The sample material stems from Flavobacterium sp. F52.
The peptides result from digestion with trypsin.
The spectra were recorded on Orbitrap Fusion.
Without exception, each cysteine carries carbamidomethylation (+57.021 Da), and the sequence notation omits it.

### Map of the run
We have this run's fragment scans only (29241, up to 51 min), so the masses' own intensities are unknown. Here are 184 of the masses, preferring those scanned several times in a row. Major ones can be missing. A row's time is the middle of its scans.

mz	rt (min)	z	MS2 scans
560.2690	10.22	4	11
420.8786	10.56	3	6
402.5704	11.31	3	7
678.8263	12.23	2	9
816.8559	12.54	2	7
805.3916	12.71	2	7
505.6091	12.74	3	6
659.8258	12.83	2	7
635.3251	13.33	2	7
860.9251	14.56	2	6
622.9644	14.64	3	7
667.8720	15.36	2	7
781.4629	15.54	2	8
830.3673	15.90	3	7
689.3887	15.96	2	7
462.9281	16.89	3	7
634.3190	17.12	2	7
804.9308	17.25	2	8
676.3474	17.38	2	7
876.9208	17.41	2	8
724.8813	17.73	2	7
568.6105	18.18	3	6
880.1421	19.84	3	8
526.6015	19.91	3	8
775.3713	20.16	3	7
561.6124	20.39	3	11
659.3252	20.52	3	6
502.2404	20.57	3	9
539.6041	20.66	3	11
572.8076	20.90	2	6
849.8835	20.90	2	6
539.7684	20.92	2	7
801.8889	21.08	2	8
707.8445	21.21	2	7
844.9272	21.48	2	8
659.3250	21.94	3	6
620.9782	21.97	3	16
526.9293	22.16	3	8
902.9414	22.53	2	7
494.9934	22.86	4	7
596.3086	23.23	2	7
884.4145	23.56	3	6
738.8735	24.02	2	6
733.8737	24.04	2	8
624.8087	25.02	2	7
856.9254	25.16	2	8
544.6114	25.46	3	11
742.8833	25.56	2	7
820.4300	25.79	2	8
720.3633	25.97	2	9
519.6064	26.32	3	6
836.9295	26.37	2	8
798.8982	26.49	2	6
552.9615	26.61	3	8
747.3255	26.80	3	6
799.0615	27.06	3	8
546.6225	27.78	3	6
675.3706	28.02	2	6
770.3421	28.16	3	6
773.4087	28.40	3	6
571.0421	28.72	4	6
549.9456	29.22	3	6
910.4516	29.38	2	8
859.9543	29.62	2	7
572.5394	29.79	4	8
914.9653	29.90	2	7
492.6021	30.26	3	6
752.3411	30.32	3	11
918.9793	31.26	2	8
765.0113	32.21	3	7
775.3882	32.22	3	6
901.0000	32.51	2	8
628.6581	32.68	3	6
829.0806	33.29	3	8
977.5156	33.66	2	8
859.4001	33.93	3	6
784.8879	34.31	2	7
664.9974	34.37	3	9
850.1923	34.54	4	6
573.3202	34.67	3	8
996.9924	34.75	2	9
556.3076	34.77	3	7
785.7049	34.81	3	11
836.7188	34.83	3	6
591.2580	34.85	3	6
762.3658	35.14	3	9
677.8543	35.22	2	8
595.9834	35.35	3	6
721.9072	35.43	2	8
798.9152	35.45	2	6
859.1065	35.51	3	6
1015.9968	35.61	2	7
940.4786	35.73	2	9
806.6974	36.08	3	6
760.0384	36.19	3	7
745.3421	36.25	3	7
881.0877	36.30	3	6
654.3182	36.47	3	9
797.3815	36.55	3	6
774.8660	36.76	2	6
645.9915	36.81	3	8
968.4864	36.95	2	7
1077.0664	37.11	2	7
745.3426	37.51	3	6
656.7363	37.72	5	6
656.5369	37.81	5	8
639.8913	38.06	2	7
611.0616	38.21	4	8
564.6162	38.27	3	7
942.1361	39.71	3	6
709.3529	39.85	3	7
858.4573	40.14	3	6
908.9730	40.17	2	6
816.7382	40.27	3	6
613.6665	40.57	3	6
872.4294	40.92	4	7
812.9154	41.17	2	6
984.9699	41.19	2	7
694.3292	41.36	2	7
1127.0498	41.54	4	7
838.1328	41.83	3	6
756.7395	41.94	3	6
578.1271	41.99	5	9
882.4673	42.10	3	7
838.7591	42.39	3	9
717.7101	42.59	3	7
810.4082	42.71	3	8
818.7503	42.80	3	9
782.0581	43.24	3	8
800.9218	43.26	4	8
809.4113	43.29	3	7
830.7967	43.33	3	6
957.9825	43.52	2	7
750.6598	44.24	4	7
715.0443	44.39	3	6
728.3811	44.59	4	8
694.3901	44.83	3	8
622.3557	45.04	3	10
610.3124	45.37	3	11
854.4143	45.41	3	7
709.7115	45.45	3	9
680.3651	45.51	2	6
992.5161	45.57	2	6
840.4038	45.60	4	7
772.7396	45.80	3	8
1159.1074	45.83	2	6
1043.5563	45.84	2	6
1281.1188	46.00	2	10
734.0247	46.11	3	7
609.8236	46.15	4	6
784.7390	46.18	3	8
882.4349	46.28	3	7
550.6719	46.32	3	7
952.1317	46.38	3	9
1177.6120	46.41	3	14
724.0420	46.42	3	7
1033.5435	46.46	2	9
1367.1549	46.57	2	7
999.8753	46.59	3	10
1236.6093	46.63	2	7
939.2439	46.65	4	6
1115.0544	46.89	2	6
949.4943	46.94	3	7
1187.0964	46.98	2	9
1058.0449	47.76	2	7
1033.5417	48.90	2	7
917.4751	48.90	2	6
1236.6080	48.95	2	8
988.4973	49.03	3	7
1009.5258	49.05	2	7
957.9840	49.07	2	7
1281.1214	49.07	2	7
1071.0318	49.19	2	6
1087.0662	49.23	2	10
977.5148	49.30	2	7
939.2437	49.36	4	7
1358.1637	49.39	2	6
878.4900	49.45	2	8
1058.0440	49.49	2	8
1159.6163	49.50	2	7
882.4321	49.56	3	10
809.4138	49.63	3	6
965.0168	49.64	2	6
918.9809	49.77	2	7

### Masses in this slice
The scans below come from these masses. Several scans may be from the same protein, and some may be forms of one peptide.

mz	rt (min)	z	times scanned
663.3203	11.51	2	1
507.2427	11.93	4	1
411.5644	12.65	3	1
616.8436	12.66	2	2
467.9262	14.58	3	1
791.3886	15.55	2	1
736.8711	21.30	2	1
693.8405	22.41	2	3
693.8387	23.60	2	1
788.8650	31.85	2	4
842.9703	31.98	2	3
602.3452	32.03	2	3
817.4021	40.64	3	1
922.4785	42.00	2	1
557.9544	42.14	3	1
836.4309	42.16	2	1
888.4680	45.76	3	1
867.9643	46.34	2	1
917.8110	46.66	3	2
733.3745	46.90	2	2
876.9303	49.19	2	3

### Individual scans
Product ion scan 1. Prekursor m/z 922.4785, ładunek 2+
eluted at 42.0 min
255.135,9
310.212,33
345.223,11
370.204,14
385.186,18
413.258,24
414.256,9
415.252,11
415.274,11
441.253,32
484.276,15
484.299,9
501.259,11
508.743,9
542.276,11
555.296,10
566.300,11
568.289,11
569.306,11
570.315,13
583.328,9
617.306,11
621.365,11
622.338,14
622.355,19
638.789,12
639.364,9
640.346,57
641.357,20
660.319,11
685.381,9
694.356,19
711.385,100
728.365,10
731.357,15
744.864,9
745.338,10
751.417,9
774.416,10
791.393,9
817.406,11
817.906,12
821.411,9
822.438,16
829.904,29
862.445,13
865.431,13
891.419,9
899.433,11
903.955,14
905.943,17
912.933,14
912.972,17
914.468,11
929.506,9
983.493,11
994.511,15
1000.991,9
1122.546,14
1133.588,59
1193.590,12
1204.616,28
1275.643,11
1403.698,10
Assigned peaks:
310.212	b3
413.258	a4
441.253	b4
569.306	b5
570.315	y5-H2O
622.338	b6-H2O
640.346	b6
694.356	b7-NH3
711.385	b7
817.406	y15²⁺
817.906	y15²⁺ 13C
862.445	b9-NH3
865.431	y16-NH3²⁺
994.511	b10
1133.588	y10
1204.616	y11
1275.643	y12
1403.698	y13
Candidates: {"PLVMQAAPADVYAQIEK": 0.90}

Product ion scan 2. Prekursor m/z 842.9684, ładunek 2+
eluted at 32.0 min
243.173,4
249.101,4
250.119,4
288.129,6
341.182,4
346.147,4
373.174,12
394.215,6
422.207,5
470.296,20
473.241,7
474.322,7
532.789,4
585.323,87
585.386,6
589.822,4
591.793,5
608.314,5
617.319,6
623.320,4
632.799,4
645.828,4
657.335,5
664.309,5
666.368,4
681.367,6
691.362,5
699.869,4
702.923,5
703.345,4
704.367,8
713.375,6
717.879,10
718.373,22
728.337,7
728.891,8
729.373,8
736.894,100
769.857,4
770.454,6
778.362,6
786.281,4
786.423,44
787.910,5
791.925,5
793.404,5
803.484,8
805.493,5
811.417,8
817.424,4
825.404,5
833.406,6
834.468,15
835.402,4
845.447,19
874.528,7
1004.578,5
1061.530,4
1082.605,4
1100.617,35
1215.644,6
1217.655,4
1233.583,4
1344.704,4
Assigned peaks:
470.296	b4
474.322	y4
585.323	b5
704.367	b13-H2O²⁺
713.375	b13²⁺
736.894	y13²⁺
786.423	y14²⁺
793.404	b7-H2O
803.484	y7
811.417	b7
874.528	y8
1082.605	y10-H2O
1100.617	y10
1215.644	y11
Candidates: {"IVKEDPEATVETIIK": 0.99}

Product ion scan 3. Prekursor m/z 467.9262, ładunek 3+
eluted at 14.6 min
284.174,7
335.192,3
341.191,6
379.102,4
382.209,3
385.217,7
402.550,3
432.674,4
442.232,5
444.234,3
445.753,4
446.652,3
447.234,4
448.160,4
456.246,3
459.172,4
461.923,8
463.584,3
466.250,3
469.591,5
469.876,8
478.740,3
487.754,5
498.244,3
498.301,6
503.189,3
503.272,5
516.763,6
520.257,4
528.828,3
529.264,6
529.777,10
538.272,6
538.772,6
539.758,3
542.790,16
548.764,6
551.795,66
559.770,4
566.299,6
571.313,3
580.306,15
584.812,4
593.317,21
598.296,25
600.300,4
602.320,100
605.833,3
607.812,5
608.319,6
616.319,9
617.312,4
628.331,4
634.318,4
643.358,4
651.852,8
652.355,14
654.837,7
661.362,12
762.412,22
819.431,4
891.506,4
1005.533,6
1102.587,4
Assigned peaks:
284.174	y2
385.217	y3
444.234	b8-NH3²⁺
445.753	y7²⁺
461.923	precursor-H2O³⁺
498.301	y4
503.272	y8²⁺
542.790	y9-H2O²⁺
551.795	y9²⁺
593.317	y10-H2O²⁺
602.320	y10²⁺
628.331	b11²⁺
643.358	y5-H2O
651.852	y11²⁺
661.362	y5
762.412	y6
1005.533	y8
1102.587	y9
Candidates: {"VVTPDKTYITHK": 0.99}
Protein: Transcriptional regulatory protein YpdB (ypdB_3, A0AAC9D425, Flavobacterium anhuiense)

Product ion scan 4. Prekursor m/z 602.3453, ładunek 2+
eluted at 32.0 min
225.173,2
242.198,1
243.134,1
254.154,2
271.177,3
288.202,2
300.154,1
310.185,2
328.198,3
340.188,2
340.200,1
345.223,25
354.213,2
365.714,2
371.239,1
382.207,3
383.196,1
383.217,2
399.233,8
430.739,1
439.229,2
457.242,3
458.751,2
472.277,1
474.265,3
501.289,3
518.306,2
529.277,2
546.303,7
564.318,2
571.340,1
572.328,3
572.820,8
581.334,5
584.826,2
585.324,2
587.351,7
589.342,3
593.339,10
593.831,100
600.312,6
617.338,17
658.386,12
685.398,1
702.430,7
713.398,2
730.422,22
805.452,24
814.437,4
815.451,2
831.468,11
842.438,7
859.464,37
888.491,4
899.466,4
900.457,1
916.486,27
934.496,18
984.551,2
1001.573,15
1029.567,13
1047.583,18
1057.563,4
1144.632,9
Assigned peaks:
242.198	a2
243.134	int. LE
271.177	y2-NH3
288.202	y2
300.154	int. LEG
328.198	y3-NH3
345.223	y3
365.714	b6²⁺
371.239	a3
382.207	b3-NH3
399.233	b3
457.242	y4-NH3
458.751	b8²⁺
474.265	y4
518.306	a4
529.277	b4-NH3
546.303	b4
587.351	y5
589.342	a5
593.339	precursor-H2O²⁺
593.831	precursor-NH3²⁺
600.312	b5-NH3
617.338	b5
658.386	y6
702.430	a6
713.398	b6-NH3
730.422	b6
805.452	y7
831.468	a7
842.438	b7-NH3
859.464	b7
888.491	a8
899.466	b8-NH3
916.486	b8
934.496	y8
1001.573	a9
1029.567	b9
1047.583	y9
Candidates: {"RLEFALEGIR": 0.99}

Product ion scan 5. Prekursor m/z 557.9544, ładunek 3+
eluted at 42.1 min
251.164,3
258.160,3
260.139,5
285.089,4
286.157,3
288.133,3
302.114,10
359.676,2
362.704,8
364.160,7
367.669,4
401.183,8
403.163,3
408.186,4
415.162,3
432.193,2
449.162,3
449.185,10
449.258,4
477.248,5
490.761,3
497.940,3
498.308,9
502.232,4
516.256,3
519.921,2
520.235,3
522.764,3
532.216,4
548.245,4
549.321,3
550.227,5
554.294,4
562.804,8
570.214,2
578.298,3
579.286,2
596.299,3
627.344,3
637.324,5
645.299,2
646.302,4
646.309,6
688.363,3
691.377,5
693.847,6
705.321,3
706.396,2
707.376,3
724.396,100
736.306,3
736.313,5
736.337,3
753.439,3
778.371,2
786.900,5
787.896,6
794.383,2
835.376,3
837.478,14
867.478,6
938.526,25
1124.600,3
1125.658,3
Assigned peaks:
258.160	a2
260.139	int. WT-CO
286.157	b2
288.133	int. WT
302.114	int. WD
362.704	y6²⁺
364.160	int. PEH
401.183	b3
498.308	y4
548.245	b4
550.227	int. DFWT
554.294	y9-NH3²⁺
562.804	y9²⁺
627.344	y5
693.847	y11²⁺
706.396	y6-H2O
707.376	y6-NH3
724.396	y6
778.371	y12-NH3²⁺
786.900	y12²⁺
835.376	b6
837.478	y7
938.526	y8
1124.600	y9
Candidates: {"VWDFWTLPEHITK": 0.99}

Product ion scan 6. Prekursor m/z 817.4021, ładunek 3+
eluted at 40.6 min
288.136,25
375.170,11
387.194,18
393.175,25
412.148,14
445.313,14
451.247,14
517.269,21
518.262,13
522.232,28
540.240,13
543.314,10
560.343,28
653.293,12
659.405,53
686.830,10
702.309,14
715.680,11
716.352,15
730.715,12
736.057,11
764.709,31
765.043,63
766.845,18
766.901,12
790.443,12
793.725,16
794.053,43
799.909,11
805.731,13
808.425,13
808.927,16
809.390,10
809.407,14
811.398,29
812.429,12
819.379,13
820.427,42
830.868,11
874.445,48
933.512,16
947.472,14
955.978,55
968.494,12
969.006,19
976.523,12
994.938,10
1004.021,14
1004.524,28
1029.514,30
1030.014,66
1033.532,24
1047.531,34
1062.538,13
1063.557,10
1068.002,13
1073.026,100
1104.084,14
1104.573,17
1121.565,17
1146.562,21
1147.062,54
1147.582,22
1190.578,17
Assigned peaks:
288.136	b3-H2O
375.170	b4-H2O
393.175	b4
445.313	y4
451.247	y8-NH3²⁺
517.269	y9²⁺
522.232	b5-H2O
540.240	b5
543.314	y5-NH3
560.343	y5
659.405	y6
764.709	y19³⁺
765.043	y19³⁺ 13C
766.845	b13²⁺
766.901	y13²⁺
790.443	y7
793.725	y20³⁺
794.053	y20³⁺ 13C
808.425	y14-H2O²⁺
808.927	y14-H2O²⁺ 13C
811.398	precursor-H2O³⁺
830.868	b14²⁺
874.445	y15²⁺
947.472	y16-NH3²⁺
955.978	y16²⁺
994.938	b17-NH3²⁺
1029.514	y17²⁺
1030.014	y17²⁺ 13C
1033.532	y9
1073.026	y18²⁺
1146.562	y19²⁺
1147.062	y19²⁺ 13C
Candidates: {"ASFSFYNTKEEIDQMVDAVKK": 0.99}

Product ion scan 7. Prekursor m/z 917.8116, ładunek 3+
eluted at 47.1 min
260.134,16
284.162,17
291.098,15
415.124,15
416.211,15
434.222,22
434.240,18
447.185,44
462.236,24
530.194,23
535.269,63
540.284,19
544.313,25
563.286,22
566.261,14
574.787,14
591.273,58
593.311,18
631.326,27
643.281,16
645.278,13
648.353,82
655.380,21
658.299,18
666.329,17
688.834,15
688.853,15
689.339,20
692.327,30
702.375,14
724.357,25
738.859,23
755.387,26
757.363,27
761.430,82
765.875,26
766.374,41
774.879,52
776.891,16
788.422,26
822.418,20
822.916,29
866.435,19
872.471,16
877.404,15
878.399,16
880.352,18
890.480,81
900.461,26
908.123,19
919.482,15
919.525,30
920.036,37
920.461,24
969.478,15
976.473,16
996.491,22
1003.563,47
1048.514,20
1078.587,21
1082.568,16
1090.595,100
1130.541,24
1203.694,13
Assigned peaks:
416.211	y4-H2O
434.222	y4
434.240	a4
462.236	b4
535.269	y5
591.273	b5
631.326	y6-NH3
648.353	y6
692.327	b6
761.430	y7
872.471	y8-H2O
877.404	b8
890.480	y8
976.473	b9
1003.563	y9
1090.595	y10
1130.541	b11-H2O
1203.694	y11
Candidates: {"FSNLETGQVATIDATISLELITEASK": 0.99}
Protein: Type 11 methyltransferase (NU08_0492, A0A444W5A0, Flavobacterium anhuiense)

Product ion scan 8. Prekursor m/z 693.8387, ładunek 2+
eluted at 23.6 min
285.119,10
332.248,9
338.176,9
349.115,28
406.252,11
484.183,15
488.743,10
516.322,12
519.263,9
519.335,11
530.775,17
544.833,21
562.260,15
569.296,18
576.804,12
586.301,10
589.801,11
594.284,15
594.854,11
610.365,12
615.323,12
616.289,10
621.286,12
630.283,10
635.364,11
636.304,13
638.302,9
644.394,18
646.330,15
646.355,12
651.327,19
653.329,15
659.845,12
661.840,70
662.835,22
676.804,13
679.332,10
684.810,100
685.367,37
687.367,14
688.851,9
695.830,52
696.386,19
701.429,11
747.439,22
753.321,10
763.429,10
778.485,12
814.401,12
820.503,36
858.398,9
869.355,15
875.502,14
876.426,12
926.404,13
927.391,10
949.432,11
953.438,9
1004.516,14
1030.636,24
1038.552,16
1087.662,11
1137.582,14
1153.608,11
Assigned peaks:
285.119	b3-CH4SO
349.115	b3
406.252	y3
519.335	y4
576.804	y9²⁺
661.840	precursor-CH4SO²⁺
747.439	y6
753.321	b6
875.502	y7
1038.552	y8
Candidates: {"SM[+15.9949]NYQLDLMKK": 0.90}
Protein: Type 11 methyltransferase (NU08_0492, A0A444W5A0, Flavobacterium anhuiense)

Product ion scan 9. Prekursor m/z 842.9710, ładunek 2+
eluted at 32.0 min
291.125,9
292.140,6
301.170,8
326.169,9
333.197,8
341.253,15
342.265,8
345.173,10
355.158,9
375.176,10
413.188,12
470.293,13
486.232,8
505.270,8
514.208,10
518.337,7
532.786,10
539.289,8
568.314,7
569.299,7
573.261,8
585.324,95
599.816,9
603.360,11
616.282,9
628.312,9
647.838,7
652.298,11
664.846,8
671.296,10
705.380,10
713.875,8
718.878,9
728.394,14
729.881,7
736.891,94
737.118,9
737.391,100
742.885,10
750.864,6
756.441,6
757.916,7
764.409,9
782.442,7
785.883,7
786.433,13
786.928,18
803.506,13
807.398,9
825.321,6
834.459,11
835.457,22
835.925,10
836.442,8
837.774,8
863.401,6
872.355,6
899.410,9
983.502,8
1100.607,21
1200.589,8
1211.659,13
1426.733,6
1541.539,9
The same precursor as scan 2 and at about the same time. The peaks in common include scan 2's b4, b5, y10, y13²⁺ and y14²⁺.
Assigned peaks:
341.253	b3
470.293	b4
532.786	b10-H2O²⁺
585.324	b5
599.816	y11-NH3²⁺
603.360	y5
647.838	b12-H2O²⁺
728.394	y13-NH3²⁺
736.891	y13²⁺
737.391	y13²⁺ 13C
786.433	y14²⁺
786.928	y14²⁺ 13C
834.459	precursor-NH3²⁺
983.502	b9
1100.607	y10
Candidates: {"IVKEDPEATVETIIK": 0.99}

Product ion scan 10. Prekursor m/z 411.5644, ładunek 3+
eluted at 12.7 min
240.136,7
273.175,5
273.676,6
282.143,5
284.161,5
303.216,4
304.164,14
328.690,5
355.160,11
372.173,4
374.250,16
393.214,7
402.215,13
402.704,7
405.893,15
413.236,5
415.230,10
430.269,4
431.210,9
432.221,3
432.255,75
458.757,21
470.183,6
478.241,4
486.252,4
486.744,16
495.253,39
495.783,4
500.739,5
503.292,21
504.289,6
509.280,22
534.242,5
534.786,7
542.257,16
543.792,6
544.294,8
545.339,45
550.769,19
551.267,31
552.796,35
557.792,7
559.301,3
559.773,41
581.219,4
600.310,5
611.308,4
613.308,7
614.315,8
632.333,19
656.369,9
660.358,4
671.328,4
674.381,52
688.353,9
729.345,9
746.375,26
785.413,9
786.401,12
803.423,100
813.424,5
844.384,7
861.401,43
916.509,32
Assigned peaks:
273.175	y4²⁺
304.164	y2
328.690	y5-H2O²⁺
372.173	int. IEE
393.214	y6-H2O²⁺
402.215	y6²⁺
405.893	precursor-NH3³⁺
413.236	b4-NH3
415.230	y3-NH3
430.269	b4
431.210	int. STIE
432.255	y3
458.757	y7²⁺
509.280	y8²⁺
543.792	y9-H2O²⁺
544.294	y9-H2O²⁺ 13C
545.339	y4
552.796	y9²⁺
559.301	b5
656.369	y5-H2O
660.358	a6
671.328	b6-NH3
674.381	y5
688.353	b6
785.413	y6-H2O
786.401	y6-NH3
803.423	y6
916.509	y7
Candidates: {"KSTIEEIKER": 0.99}
Protein: Type 11 methyltransferase (NU08_0492, A0A444W5A0, Flavobacterium anhuiense)

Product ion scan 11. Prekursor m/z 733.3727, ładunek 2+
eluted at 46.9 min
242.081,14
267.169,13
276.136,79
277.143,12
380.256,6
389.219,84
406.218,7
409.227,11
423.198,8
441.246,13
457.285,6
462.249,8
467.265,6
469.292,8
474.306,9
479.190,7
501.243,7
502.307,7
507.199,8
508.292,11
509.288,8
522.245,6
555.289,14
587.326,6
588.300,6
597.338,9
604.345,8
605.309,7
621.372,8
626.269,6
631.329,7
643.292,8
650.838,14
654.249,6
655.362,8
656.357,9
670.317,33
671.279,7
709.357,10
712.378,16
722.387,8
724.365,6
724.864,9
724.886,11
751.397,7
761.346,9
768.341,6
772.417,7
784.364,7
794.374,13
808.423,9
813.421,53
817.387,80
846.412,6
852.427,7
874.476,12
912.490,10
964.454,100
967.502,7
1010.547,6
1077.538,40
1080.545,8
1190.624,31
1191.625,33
Assigned peaks:
276.136	b2
389.219	b3
441.246	y3
474.306	a4
502.307	b4
555.289	y4
650.838	y10-H2O²⁺
670.317	y5
724.365	precursor-H2O²⁺
724.864	precursor-NH3²⁺
817.387	y6
964.454	y7
1077.538	y8
1190.624	y9
1191.625	y9 13C
Candidates: {"FQLLFFDNFFK": 0.90}

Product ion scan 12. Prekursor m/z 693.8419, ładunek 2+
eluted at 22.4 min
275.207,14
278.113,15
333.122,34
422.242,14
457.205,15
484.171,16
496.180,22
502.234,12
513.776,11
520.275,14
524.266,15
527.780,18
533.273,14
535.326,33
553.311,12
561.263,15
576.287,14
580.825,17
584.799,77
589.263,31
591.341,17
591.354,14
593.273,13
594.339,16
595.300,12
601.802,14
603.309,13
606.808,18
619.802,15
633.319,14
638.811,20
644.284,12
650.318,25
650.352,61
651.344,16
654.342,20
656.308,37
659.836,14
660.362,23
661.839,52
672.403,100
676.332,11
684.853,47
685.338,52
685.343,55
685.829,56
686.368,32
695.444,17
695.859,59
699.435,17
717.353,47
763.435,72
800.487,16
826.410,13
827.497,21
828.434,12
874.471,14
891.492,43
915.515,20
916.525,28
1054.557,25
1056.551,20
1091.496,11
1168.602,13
Assigned peaks:
275.207	y2
333.122	b3
422.242	y3
496.180	b4
527.780	y8²⁺
535.326	y4
576.287	y9-NH3²⁺
584.799	y9²⁺
633.319	y5-NH3
650.318	y10²⁺
650.352	y5
661.839	precursor-CH4SO²⁺
699.435	y6-CH4SO
763.435	y6
827.497	y7-CH4SO
874.471	y7-NH3
891.492	y7
1054.557	y8
1168.602	y9
Candidates: {"SMNYQLDLM[+15.9949]KK": 0.99}
Protein: Type 11 methyltransferase (NU08_0492, A0A444W5A0, Flavobacterium anhuiense)

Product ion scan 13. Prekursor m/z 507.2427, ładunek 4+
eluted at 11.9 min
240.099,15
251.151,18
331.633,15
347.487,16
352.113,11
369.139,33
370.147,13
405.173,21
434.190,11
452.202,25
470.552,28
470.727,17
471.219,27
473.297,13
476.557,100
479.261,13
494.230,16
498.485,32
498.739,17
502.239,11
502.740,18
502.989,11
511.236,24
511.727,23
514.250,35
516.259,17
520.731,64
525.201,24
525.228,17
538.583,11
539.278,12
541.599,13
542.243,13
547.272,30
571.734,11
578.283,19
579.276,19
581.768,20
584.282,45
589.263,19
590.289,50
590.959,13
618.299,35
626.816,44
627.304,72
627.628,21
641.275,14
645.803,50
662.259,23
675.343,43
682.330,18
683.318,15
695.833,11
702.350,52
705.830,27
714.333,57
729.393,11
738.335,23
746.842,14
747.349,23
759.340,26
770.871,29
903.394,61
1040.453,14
Assigned peaks:
240.099	b2-H2O
251.151	int. IH
347.487	y10³⁺
369.139	b3-H2O
452.202	y9²⁺
476.557	y13³⁺
479.261	int. EVIH
502.740	precursor-H2O⁴⁺
502.989	precursor-NH3⁴⁺
511.727	y10-H2O²⁺
514.250	y14³⁺
516.259	y4
520.731	y10²⁺
547.272	y15³⁺
589.263	y11²⁺
590.289	y16³⁺
645.803	y12²⁺
682.330	b13-H2O²⁺
714.333	y13²⁺
746.842	b14-H2O²⁺
747.349	b14-NH3²⁺
759.340	y7
770.871	y14²⁺
903.394	y9
1040.453	y10
Candidates: {"EQEVIHLHHGSGGEHMTK": 0.99}

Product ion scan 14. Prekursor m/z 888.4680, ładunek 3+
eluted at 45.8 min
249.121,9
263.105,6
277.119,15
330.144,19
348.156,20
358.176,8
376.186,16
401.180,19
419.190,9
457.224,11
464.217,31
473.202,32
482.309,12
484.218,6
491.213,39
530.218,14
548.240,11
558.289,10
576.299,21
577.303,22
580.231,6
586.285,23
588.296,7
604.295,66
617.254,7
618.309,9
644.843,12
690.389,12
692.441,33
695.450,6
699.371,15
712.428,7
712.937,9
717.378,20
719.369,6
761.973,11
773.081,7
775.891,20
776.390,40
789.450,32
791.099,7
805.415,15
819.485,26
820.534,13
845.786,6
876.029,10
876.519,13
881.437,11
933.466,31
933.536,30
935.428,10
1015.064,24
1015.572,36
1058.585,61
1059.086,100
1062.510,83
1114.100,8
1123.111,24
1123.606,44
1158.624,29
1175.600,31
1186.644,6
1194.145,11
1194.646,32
Assigned peaks:
249.121	a2
277.119	b2
330.144	b3-H2O
348.156	b3
401.180	b4-H2O
419.190	b4
482.309	y4
530.218	b5-H2O
548.240	b5
617.254	b6-H2O
692.441	y6
712.428	y12²⁺
761.973	y13²⁺
819.485	y14²⁺
820.534	y7
876.029	y15²⁺
933.536	y16²⁺
1015.064	y17²⁺
1015.572	y17²⁺ 13C
1058.585	y18²⁺
1059.086	y18²⁺ 13C
1114.100	y19-H2O²⁺
1123.111	y19²⁺
1123.606	y19²⁺ 13C
1158.624	y20²⁺
1194.145	y21²⁺
Candidates: {"EFAAESYDLDVLDYLVKPIPLPR": 0.99}
Protein: Transcriptional regulatory protein YpdB (ypdB_3, A0AAC9D425, Flavobacterium anhuiense)

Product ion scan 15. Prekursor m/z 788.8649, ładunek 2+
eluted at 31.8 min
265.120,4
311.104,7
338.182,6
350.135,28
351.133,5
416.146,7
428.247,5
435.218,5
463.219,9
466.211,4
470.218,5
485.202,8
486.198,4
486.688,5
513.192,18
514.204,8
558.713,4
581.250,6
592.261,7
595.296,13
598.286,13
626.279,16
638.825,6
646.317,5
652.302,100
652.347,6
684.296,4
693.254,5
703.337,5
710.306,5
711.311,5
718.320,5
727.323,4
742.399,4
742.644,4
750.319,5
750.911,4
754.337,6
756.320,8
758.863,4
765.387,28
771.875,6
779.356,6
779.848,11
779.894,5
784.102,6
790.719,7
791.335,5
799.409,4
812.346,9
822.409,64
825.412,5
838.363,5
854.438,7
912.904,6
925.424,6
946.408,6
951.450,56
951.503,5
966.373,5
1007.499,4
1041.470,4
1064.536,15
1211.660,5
Assigned peaks:
338.182	y2
350.135	b3
463.219	int. GEYL
485.202	a4
513.192	b4
598.286	a5
626.279	b5
652.302	y6
765.387	y7
812.346	b7
822.409	y8
925.424	b8
951.450	y9
1064.536	y10
Candidates: {"YGEYLEGIGGAEYR": 0.99}
Protein: a variant or close relative of Type 11 methyltransferase (NU08_0492, A0A444W5A0, Flavobacterium anhuiense)

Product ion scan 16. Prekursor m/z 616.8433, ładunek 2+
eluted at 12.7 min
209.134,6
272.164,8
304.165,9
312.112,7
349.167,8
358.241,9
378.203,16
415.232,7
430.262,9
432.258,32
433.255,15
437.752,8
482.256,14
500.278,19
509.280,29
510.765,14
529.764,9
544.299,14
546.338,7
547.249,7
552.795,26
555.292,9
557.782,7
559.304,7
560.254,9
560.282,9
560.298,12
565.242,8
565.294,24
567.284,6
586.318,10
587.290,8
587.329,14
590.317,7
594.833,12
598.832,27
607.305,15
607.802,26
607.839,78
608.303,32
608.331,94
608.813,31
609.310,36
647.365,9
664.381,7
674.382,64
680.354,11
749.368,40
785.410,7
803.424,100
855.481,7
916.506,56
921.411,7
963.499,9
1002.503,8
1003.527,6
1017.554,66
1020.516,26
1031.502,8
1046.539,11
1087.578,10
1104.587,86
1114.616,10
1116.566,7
The same neutral mass as scan 10, at another charge and at about the same time. Shared peaks include scan 10's b5, y2, y3, y5, y6, y7, y8²⁺ and y9²⁺.
Assigned peaks:
304.165	y2
415.232	y3-NH3
430.262	b4
432.258	y3
500.278	y8-H2O²⁺
509.280	y8²⁺
552.795	y9²⁺
559.304	b5
607.839	precursor-H2O²⁺
608.331	precursor-NH3²⁺
674.382	y5
785.410	y6-H2O
803.424	y6
916.506	y7
1017.554	y8
1104.587	y9
Candidates: {"KSTIEEIKER": 0.99}
Protein: Type 11 methyltransferase (NU08_0492, A0A444W5A0, Flavobacterium anhuiense)

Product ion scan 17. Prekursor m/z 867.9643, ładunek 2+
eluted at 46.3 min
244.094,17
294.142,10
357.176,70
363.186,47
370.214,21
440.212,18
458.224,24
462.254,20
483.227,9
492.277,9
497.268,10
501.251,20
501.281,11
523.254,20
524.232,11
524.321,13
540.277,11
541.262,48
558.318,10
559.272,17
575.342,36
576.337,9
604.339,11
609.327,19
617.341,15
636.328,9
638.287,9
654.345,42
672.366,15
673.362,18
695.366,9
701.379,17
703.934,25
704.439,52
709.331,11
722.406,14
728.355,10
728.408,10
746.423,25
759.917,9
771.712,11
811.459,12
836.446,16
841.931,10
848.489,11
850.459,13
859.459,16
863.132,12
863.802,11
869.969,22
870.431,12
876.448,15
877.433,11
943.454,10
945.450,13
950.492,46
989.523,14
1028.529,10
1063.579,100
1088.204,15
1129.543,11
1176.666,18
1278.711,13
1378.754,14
Assigned peaks:
244.094	b2
357.176	b3
363.186	y3
440.212	b4-H2O
458.224	b4
462.254	y4
541.262	b5-H2O
558.318	y5-NH3
559.272	b5
575.342	y5
654.345	b6-H2O
722.406	y6
746.423	y13²⁺
836.446	y7
859.459	precursor-NH3²⁺
950.492	y8
1063.579	y9
1176.666	y10
1378.754	y12
Candidates: {"NEITTILNNFLVDTK": 0.99}

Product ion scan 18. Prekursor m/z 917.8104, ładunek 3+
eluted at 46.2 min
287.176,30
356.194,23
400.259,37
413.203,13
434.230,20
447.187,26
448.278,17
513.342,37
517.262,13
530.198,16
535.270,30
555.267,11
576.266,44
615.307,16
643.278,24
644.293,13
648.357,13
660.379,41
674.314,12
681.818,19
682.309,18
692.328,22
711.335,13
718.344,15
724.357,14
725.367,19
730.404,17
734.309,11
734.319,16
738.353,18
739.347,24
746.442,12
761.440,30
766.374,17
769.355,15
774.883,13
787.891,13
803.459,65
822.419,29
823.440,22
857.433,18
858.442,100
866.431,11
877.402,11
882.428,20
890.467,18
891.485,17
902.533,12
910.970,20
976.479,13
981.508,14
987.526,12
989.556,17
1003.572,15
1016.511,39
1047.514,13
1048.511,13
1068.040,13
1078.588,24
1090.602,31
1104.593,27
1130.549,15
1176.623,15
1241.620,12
Same precursor as scan 7. The peaks in common include that scan's b8, b9, y4, y5, y6, y7, y9 and y10.
Assigned peaks:
287.176	y3-H2O
356.194	int. GQVA
434.230	y4
517.262	y5-H2O
535.270	y5
648.357	y6
674.314	b6-H2O
692.328	b6
761.440	y7
877.402	b8
976.479	b9
1003.572	y9
1047.514	b10
1048.511	b10 13C
1090.602	y10
1130.549	b11-H2O
Candidates: {"FSNLETGQVATIDATISLELITEASK": 0.90}
Protein: Type 11 methyltransferase (NU08_0492, A0A444W5A0, Flavobacterium anhuiense)

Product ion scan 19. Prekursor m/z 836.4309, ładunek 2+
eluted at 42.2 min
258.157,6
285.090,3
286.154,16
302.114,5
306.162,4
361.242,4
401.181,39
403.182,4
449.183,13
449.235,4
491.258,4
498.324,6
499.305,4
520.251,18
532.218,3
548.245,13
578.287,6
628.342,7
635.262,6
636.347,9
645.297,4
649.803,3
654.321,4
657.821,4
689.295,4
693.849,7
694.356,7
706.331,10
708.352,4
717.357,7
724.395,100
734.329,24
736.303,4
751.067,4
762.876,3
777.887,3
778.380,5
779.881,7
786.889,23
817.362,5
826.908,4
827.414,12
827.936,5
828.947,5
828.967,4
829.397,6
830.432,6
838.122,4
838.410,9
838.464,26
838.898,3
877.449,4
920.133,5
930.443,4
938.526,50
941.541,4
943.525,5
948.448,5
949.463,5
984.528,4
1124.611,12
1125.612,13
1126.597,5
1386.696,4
Same neutral mass as scan 5, in a different charge state and at about the same time. Recurring here: scan 5's b2, b3, b4, y6, y8, y9, y11²⁺ and y12²⁺.
Assigned peaks:
258.157	a2
286.154	b2
302.114	int. WD
361.242	y3
401.181	b3
449.183	int. WDF
520.251	a4
548.245	b4
578.287	int. PEHIT
635.262	int. WDFW
636.347	y10²⁺
693.849	y11²⁺
694.356	y11²⁺ 13C
706.331	a5
724.395	y6
734.329	b5
777.887	y12-H2O²⁺
778.380	y12-NH3²⁺
786.889	y12²⁺
817.362	b6-H2O
827.414	precursor-H2O²⁺
930.443	b7-H2O
938.526	y8
948.448	b7
1124.611	y9
1125.612	y9 13C
1386.696	y11
Candidates: {"VWDFWTLPEHITK": 0.99}

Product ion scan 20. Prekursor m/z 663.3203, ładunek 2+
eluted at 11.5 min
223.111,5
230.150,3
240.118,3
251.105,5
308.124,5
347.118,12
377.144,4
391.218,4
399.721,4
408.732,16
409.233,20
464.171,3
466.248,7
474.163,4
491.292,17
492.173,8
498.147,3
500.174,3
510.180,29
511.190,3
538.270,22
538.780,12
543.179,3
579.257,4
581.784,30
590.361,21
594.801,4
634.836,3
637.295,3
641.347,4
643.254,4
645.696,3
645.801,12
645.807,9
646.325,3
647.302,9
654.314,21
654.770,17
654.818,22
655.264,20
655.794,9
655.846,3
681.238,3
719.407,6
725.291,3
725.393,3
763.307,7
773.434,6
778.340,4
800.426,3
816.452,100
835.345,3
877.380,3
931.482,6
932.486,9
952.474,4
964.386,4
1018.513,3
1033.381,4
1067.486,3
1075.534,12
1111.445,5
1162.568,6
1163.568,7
Assigned peaks:
230.150	int. TK
251.105	b2
308.124	b3
347.118	int. SGSD
377.144	b4-H2O
399.721	y7-H2O²⁺
408.732	y7²⁺
466.248	y8²⁺
491.292	y4
492.173	b5-H2O
510.180	b5
538.270	y10²⁺
581.784	y11²⁺
590.361	y5
654.314	precursor-H2O²⁺
654.818	precursor-H2O²⁺ 13C
719.407	y6
816.452	y7
835.345	b8
931.482	y8
1018.513	y9
1075.534	y10
1162.568	y11
1163.568	y11 13C
Candidates: {"YSGSDPEVSTKR": 0.99}
Protein: TonB-dependent Receptor Plug Domain protein (BB050_02337, A0AAC9D0M6, Flavobacterium anhuiense)

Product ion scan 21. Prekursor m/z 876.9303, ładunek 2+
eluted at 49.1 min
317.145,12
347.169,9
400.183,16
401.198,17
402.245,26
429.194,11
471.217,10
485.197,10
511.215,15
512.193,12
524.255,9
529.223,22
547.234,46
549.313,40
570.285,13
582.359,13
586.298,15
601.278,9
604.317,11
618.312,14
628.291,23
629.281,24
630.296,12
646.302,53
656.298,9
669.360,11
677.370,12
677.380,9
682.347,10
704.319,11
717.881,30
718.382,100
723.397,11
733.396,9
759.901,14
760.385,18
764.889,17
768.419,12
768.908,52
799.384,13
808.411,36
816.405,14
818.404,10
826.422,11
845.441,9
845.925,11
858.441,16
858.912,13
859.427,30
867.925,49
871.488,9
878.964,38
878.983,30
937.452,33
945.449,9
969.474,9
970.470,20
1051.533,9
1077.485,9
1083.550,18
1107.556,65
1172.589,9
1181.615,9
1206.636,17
Assigned peaks:
317.145	b3
400.183	b4-H2O
402.245	y3
529.223	b5-H2O
547.234	b5
549.313	y4
628.291	b6-H2O
629.281	b6-NH3
646.302	b6
677.370	y5
760.385	y13-H2O²⁺
799.384	b8-NH3
808.411	y6
816.405	b8
867.925	precursor-H2O²⁺
937.452	y7
945.449	b9
1107.556	y9
1206.636	y10
Candidates: {"TNTTEVGLEMQFLNR": 0.99}

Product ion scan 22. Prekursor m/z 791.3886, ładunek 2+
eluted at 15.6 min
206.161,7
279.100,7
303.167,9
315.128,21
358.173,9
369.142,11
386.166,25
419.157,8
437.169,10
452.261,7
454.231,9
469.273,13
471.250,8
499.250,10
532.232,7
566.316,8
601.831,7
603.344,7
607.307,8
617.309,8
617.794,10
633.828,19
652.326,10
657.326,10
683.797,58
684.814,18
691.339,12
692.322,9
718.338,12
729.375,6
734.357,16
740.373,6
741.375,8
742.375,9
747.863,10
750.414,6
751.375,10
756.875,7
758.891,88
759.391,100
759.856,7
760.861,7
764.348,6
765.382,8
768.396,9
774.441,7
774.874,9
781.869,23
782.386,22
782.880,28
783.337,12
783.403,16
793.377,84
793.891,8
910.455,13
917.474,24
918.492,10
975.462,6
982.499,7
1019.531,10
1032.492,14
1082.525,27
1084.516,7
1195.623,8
Assigned peaks: nothing assigned
Candidates: unidentified

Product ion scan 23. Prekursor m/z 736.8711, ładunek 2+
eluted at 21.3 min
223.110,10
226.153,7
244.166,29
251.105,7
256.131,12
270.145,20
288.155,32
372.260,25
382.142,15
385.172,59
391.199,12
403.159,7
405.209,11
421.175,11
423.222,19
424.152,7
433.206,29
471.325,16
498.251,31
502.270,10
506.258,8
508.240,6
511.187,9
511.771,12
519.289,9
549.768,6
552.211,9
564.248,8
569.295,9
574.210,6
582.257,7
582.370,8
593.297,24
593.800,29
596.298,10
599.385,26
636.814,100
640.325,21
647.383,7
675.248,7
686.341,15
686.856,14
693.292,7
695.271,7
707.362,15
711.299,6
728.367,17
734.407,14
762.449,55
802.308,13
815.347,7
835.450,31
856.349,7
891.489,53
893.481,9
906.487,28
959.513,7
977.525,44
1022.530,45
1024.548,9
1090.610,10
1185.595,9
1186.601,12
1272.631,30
Assigned peaks:
226.153	y2-H2O
244.166	y2
270.145	b3-H2O
288.155	b3
372.260	y3
382.142	int. SYM
391.199	int. YQV
424.152	int. YME
433.206	b4-H2O
471.325	y4
511.187	int. SYME
511.771	y8²⁺
519.289	int. YQVK
552.211	int. MEYQ
564.248	b5-H2O
582.257	b5
582.370	y5-NH3
593.297	y9²⁺
593.800	y9²⁺ 13C
599.385	y5
636.814	y10²⁺
686.341	y11²⁺
693.292	b6-H2O
711.299	b6
728.367	precursor-NH3²⁺
762.449	y6
856.349	b7-H2O
891.489	y7
1022.530	y8
1185.595	y9
1186.601	y9 13C
1272.631	y10
Candidates: {"TVSYMEYQVKPK": 0.99}

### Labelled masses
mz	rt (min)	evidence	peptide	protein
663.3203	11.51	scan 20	YSGSDPEVSTKR	TonB-dependent Receptor Plug Domain protein (A0AAC9D0M6)
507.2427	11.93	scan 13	EQEVIHLHHGSGGEHMTK	-
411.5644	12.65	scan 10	KSTIEEIKER	Type 11 methyltransferase (A0A444W5A0)
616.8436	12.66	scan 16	KSTIEEIKER	Type 11 methyltransferase (A0A444W5A0)
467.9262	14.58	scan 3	VVTPDKTYITHK	Transcriptional regulatory protein YpdB (A0AAC9D425)
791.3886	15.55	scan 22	unknown	-
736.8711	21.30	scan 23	TVSYMEYQVKPK	-
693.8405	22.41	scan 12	SMNYQLDLM[+15.9949]KK	Type 11 methyltransferase (A0A444W5A0)
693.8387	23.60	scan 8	SM[+15.9949]NYQLDLMKK	Type 11 methyltransferase (A0A444W5A0)
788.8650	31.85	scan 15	YGEYLEGIGGAEYR	a variant or close relative of Type 11 methyltransferase (A0A444W5A0)
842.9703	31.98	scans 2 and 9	IVKEDPEATVETIIK	-
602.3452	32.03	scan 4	RLEFALEGIR	-
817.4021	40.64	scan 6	ASFSFYNTKEEIDQMVDAVKK	-
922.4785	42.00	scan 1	PLVMQAAPADVYAQIEK	-
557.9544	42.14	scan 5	VWDFWTLPEHITK	-
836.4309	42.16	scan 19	VWDFWTLPEHITK	-
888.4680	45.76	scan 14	EFAAESYDLDVLDYLVKPIPLPR	Transcriptional regulatory protein YpdB (A0AAC9D425)
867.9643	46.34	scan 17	NEITTILNNFLVDTK	-
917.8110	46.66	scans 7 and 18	FSNLETGQVATIDATISLELITEASK	Type 11 methyltransferase (A0A444W5A0)
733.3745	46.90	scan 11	FQLLFFDNFFK	-
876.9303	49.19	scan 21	TNTTEVGLEMQFLNR	-

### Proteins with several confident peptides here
- Scans 3 and 14: 2 peptides of Transcriptional regulatory protein YpdB (ypdB_3, A0AAC9D425, Flavobacterium anhuiense). These scans cover residues 84-106 and 163-174 of its 233 residues.
- Scans 7, 8, 10, 12, 15, 16 and 18: 4 peptides of Type 11 methyltransferase (NU08_0492, A0A444W5A0, Flavobacterium anhuiense) or of its close relatives.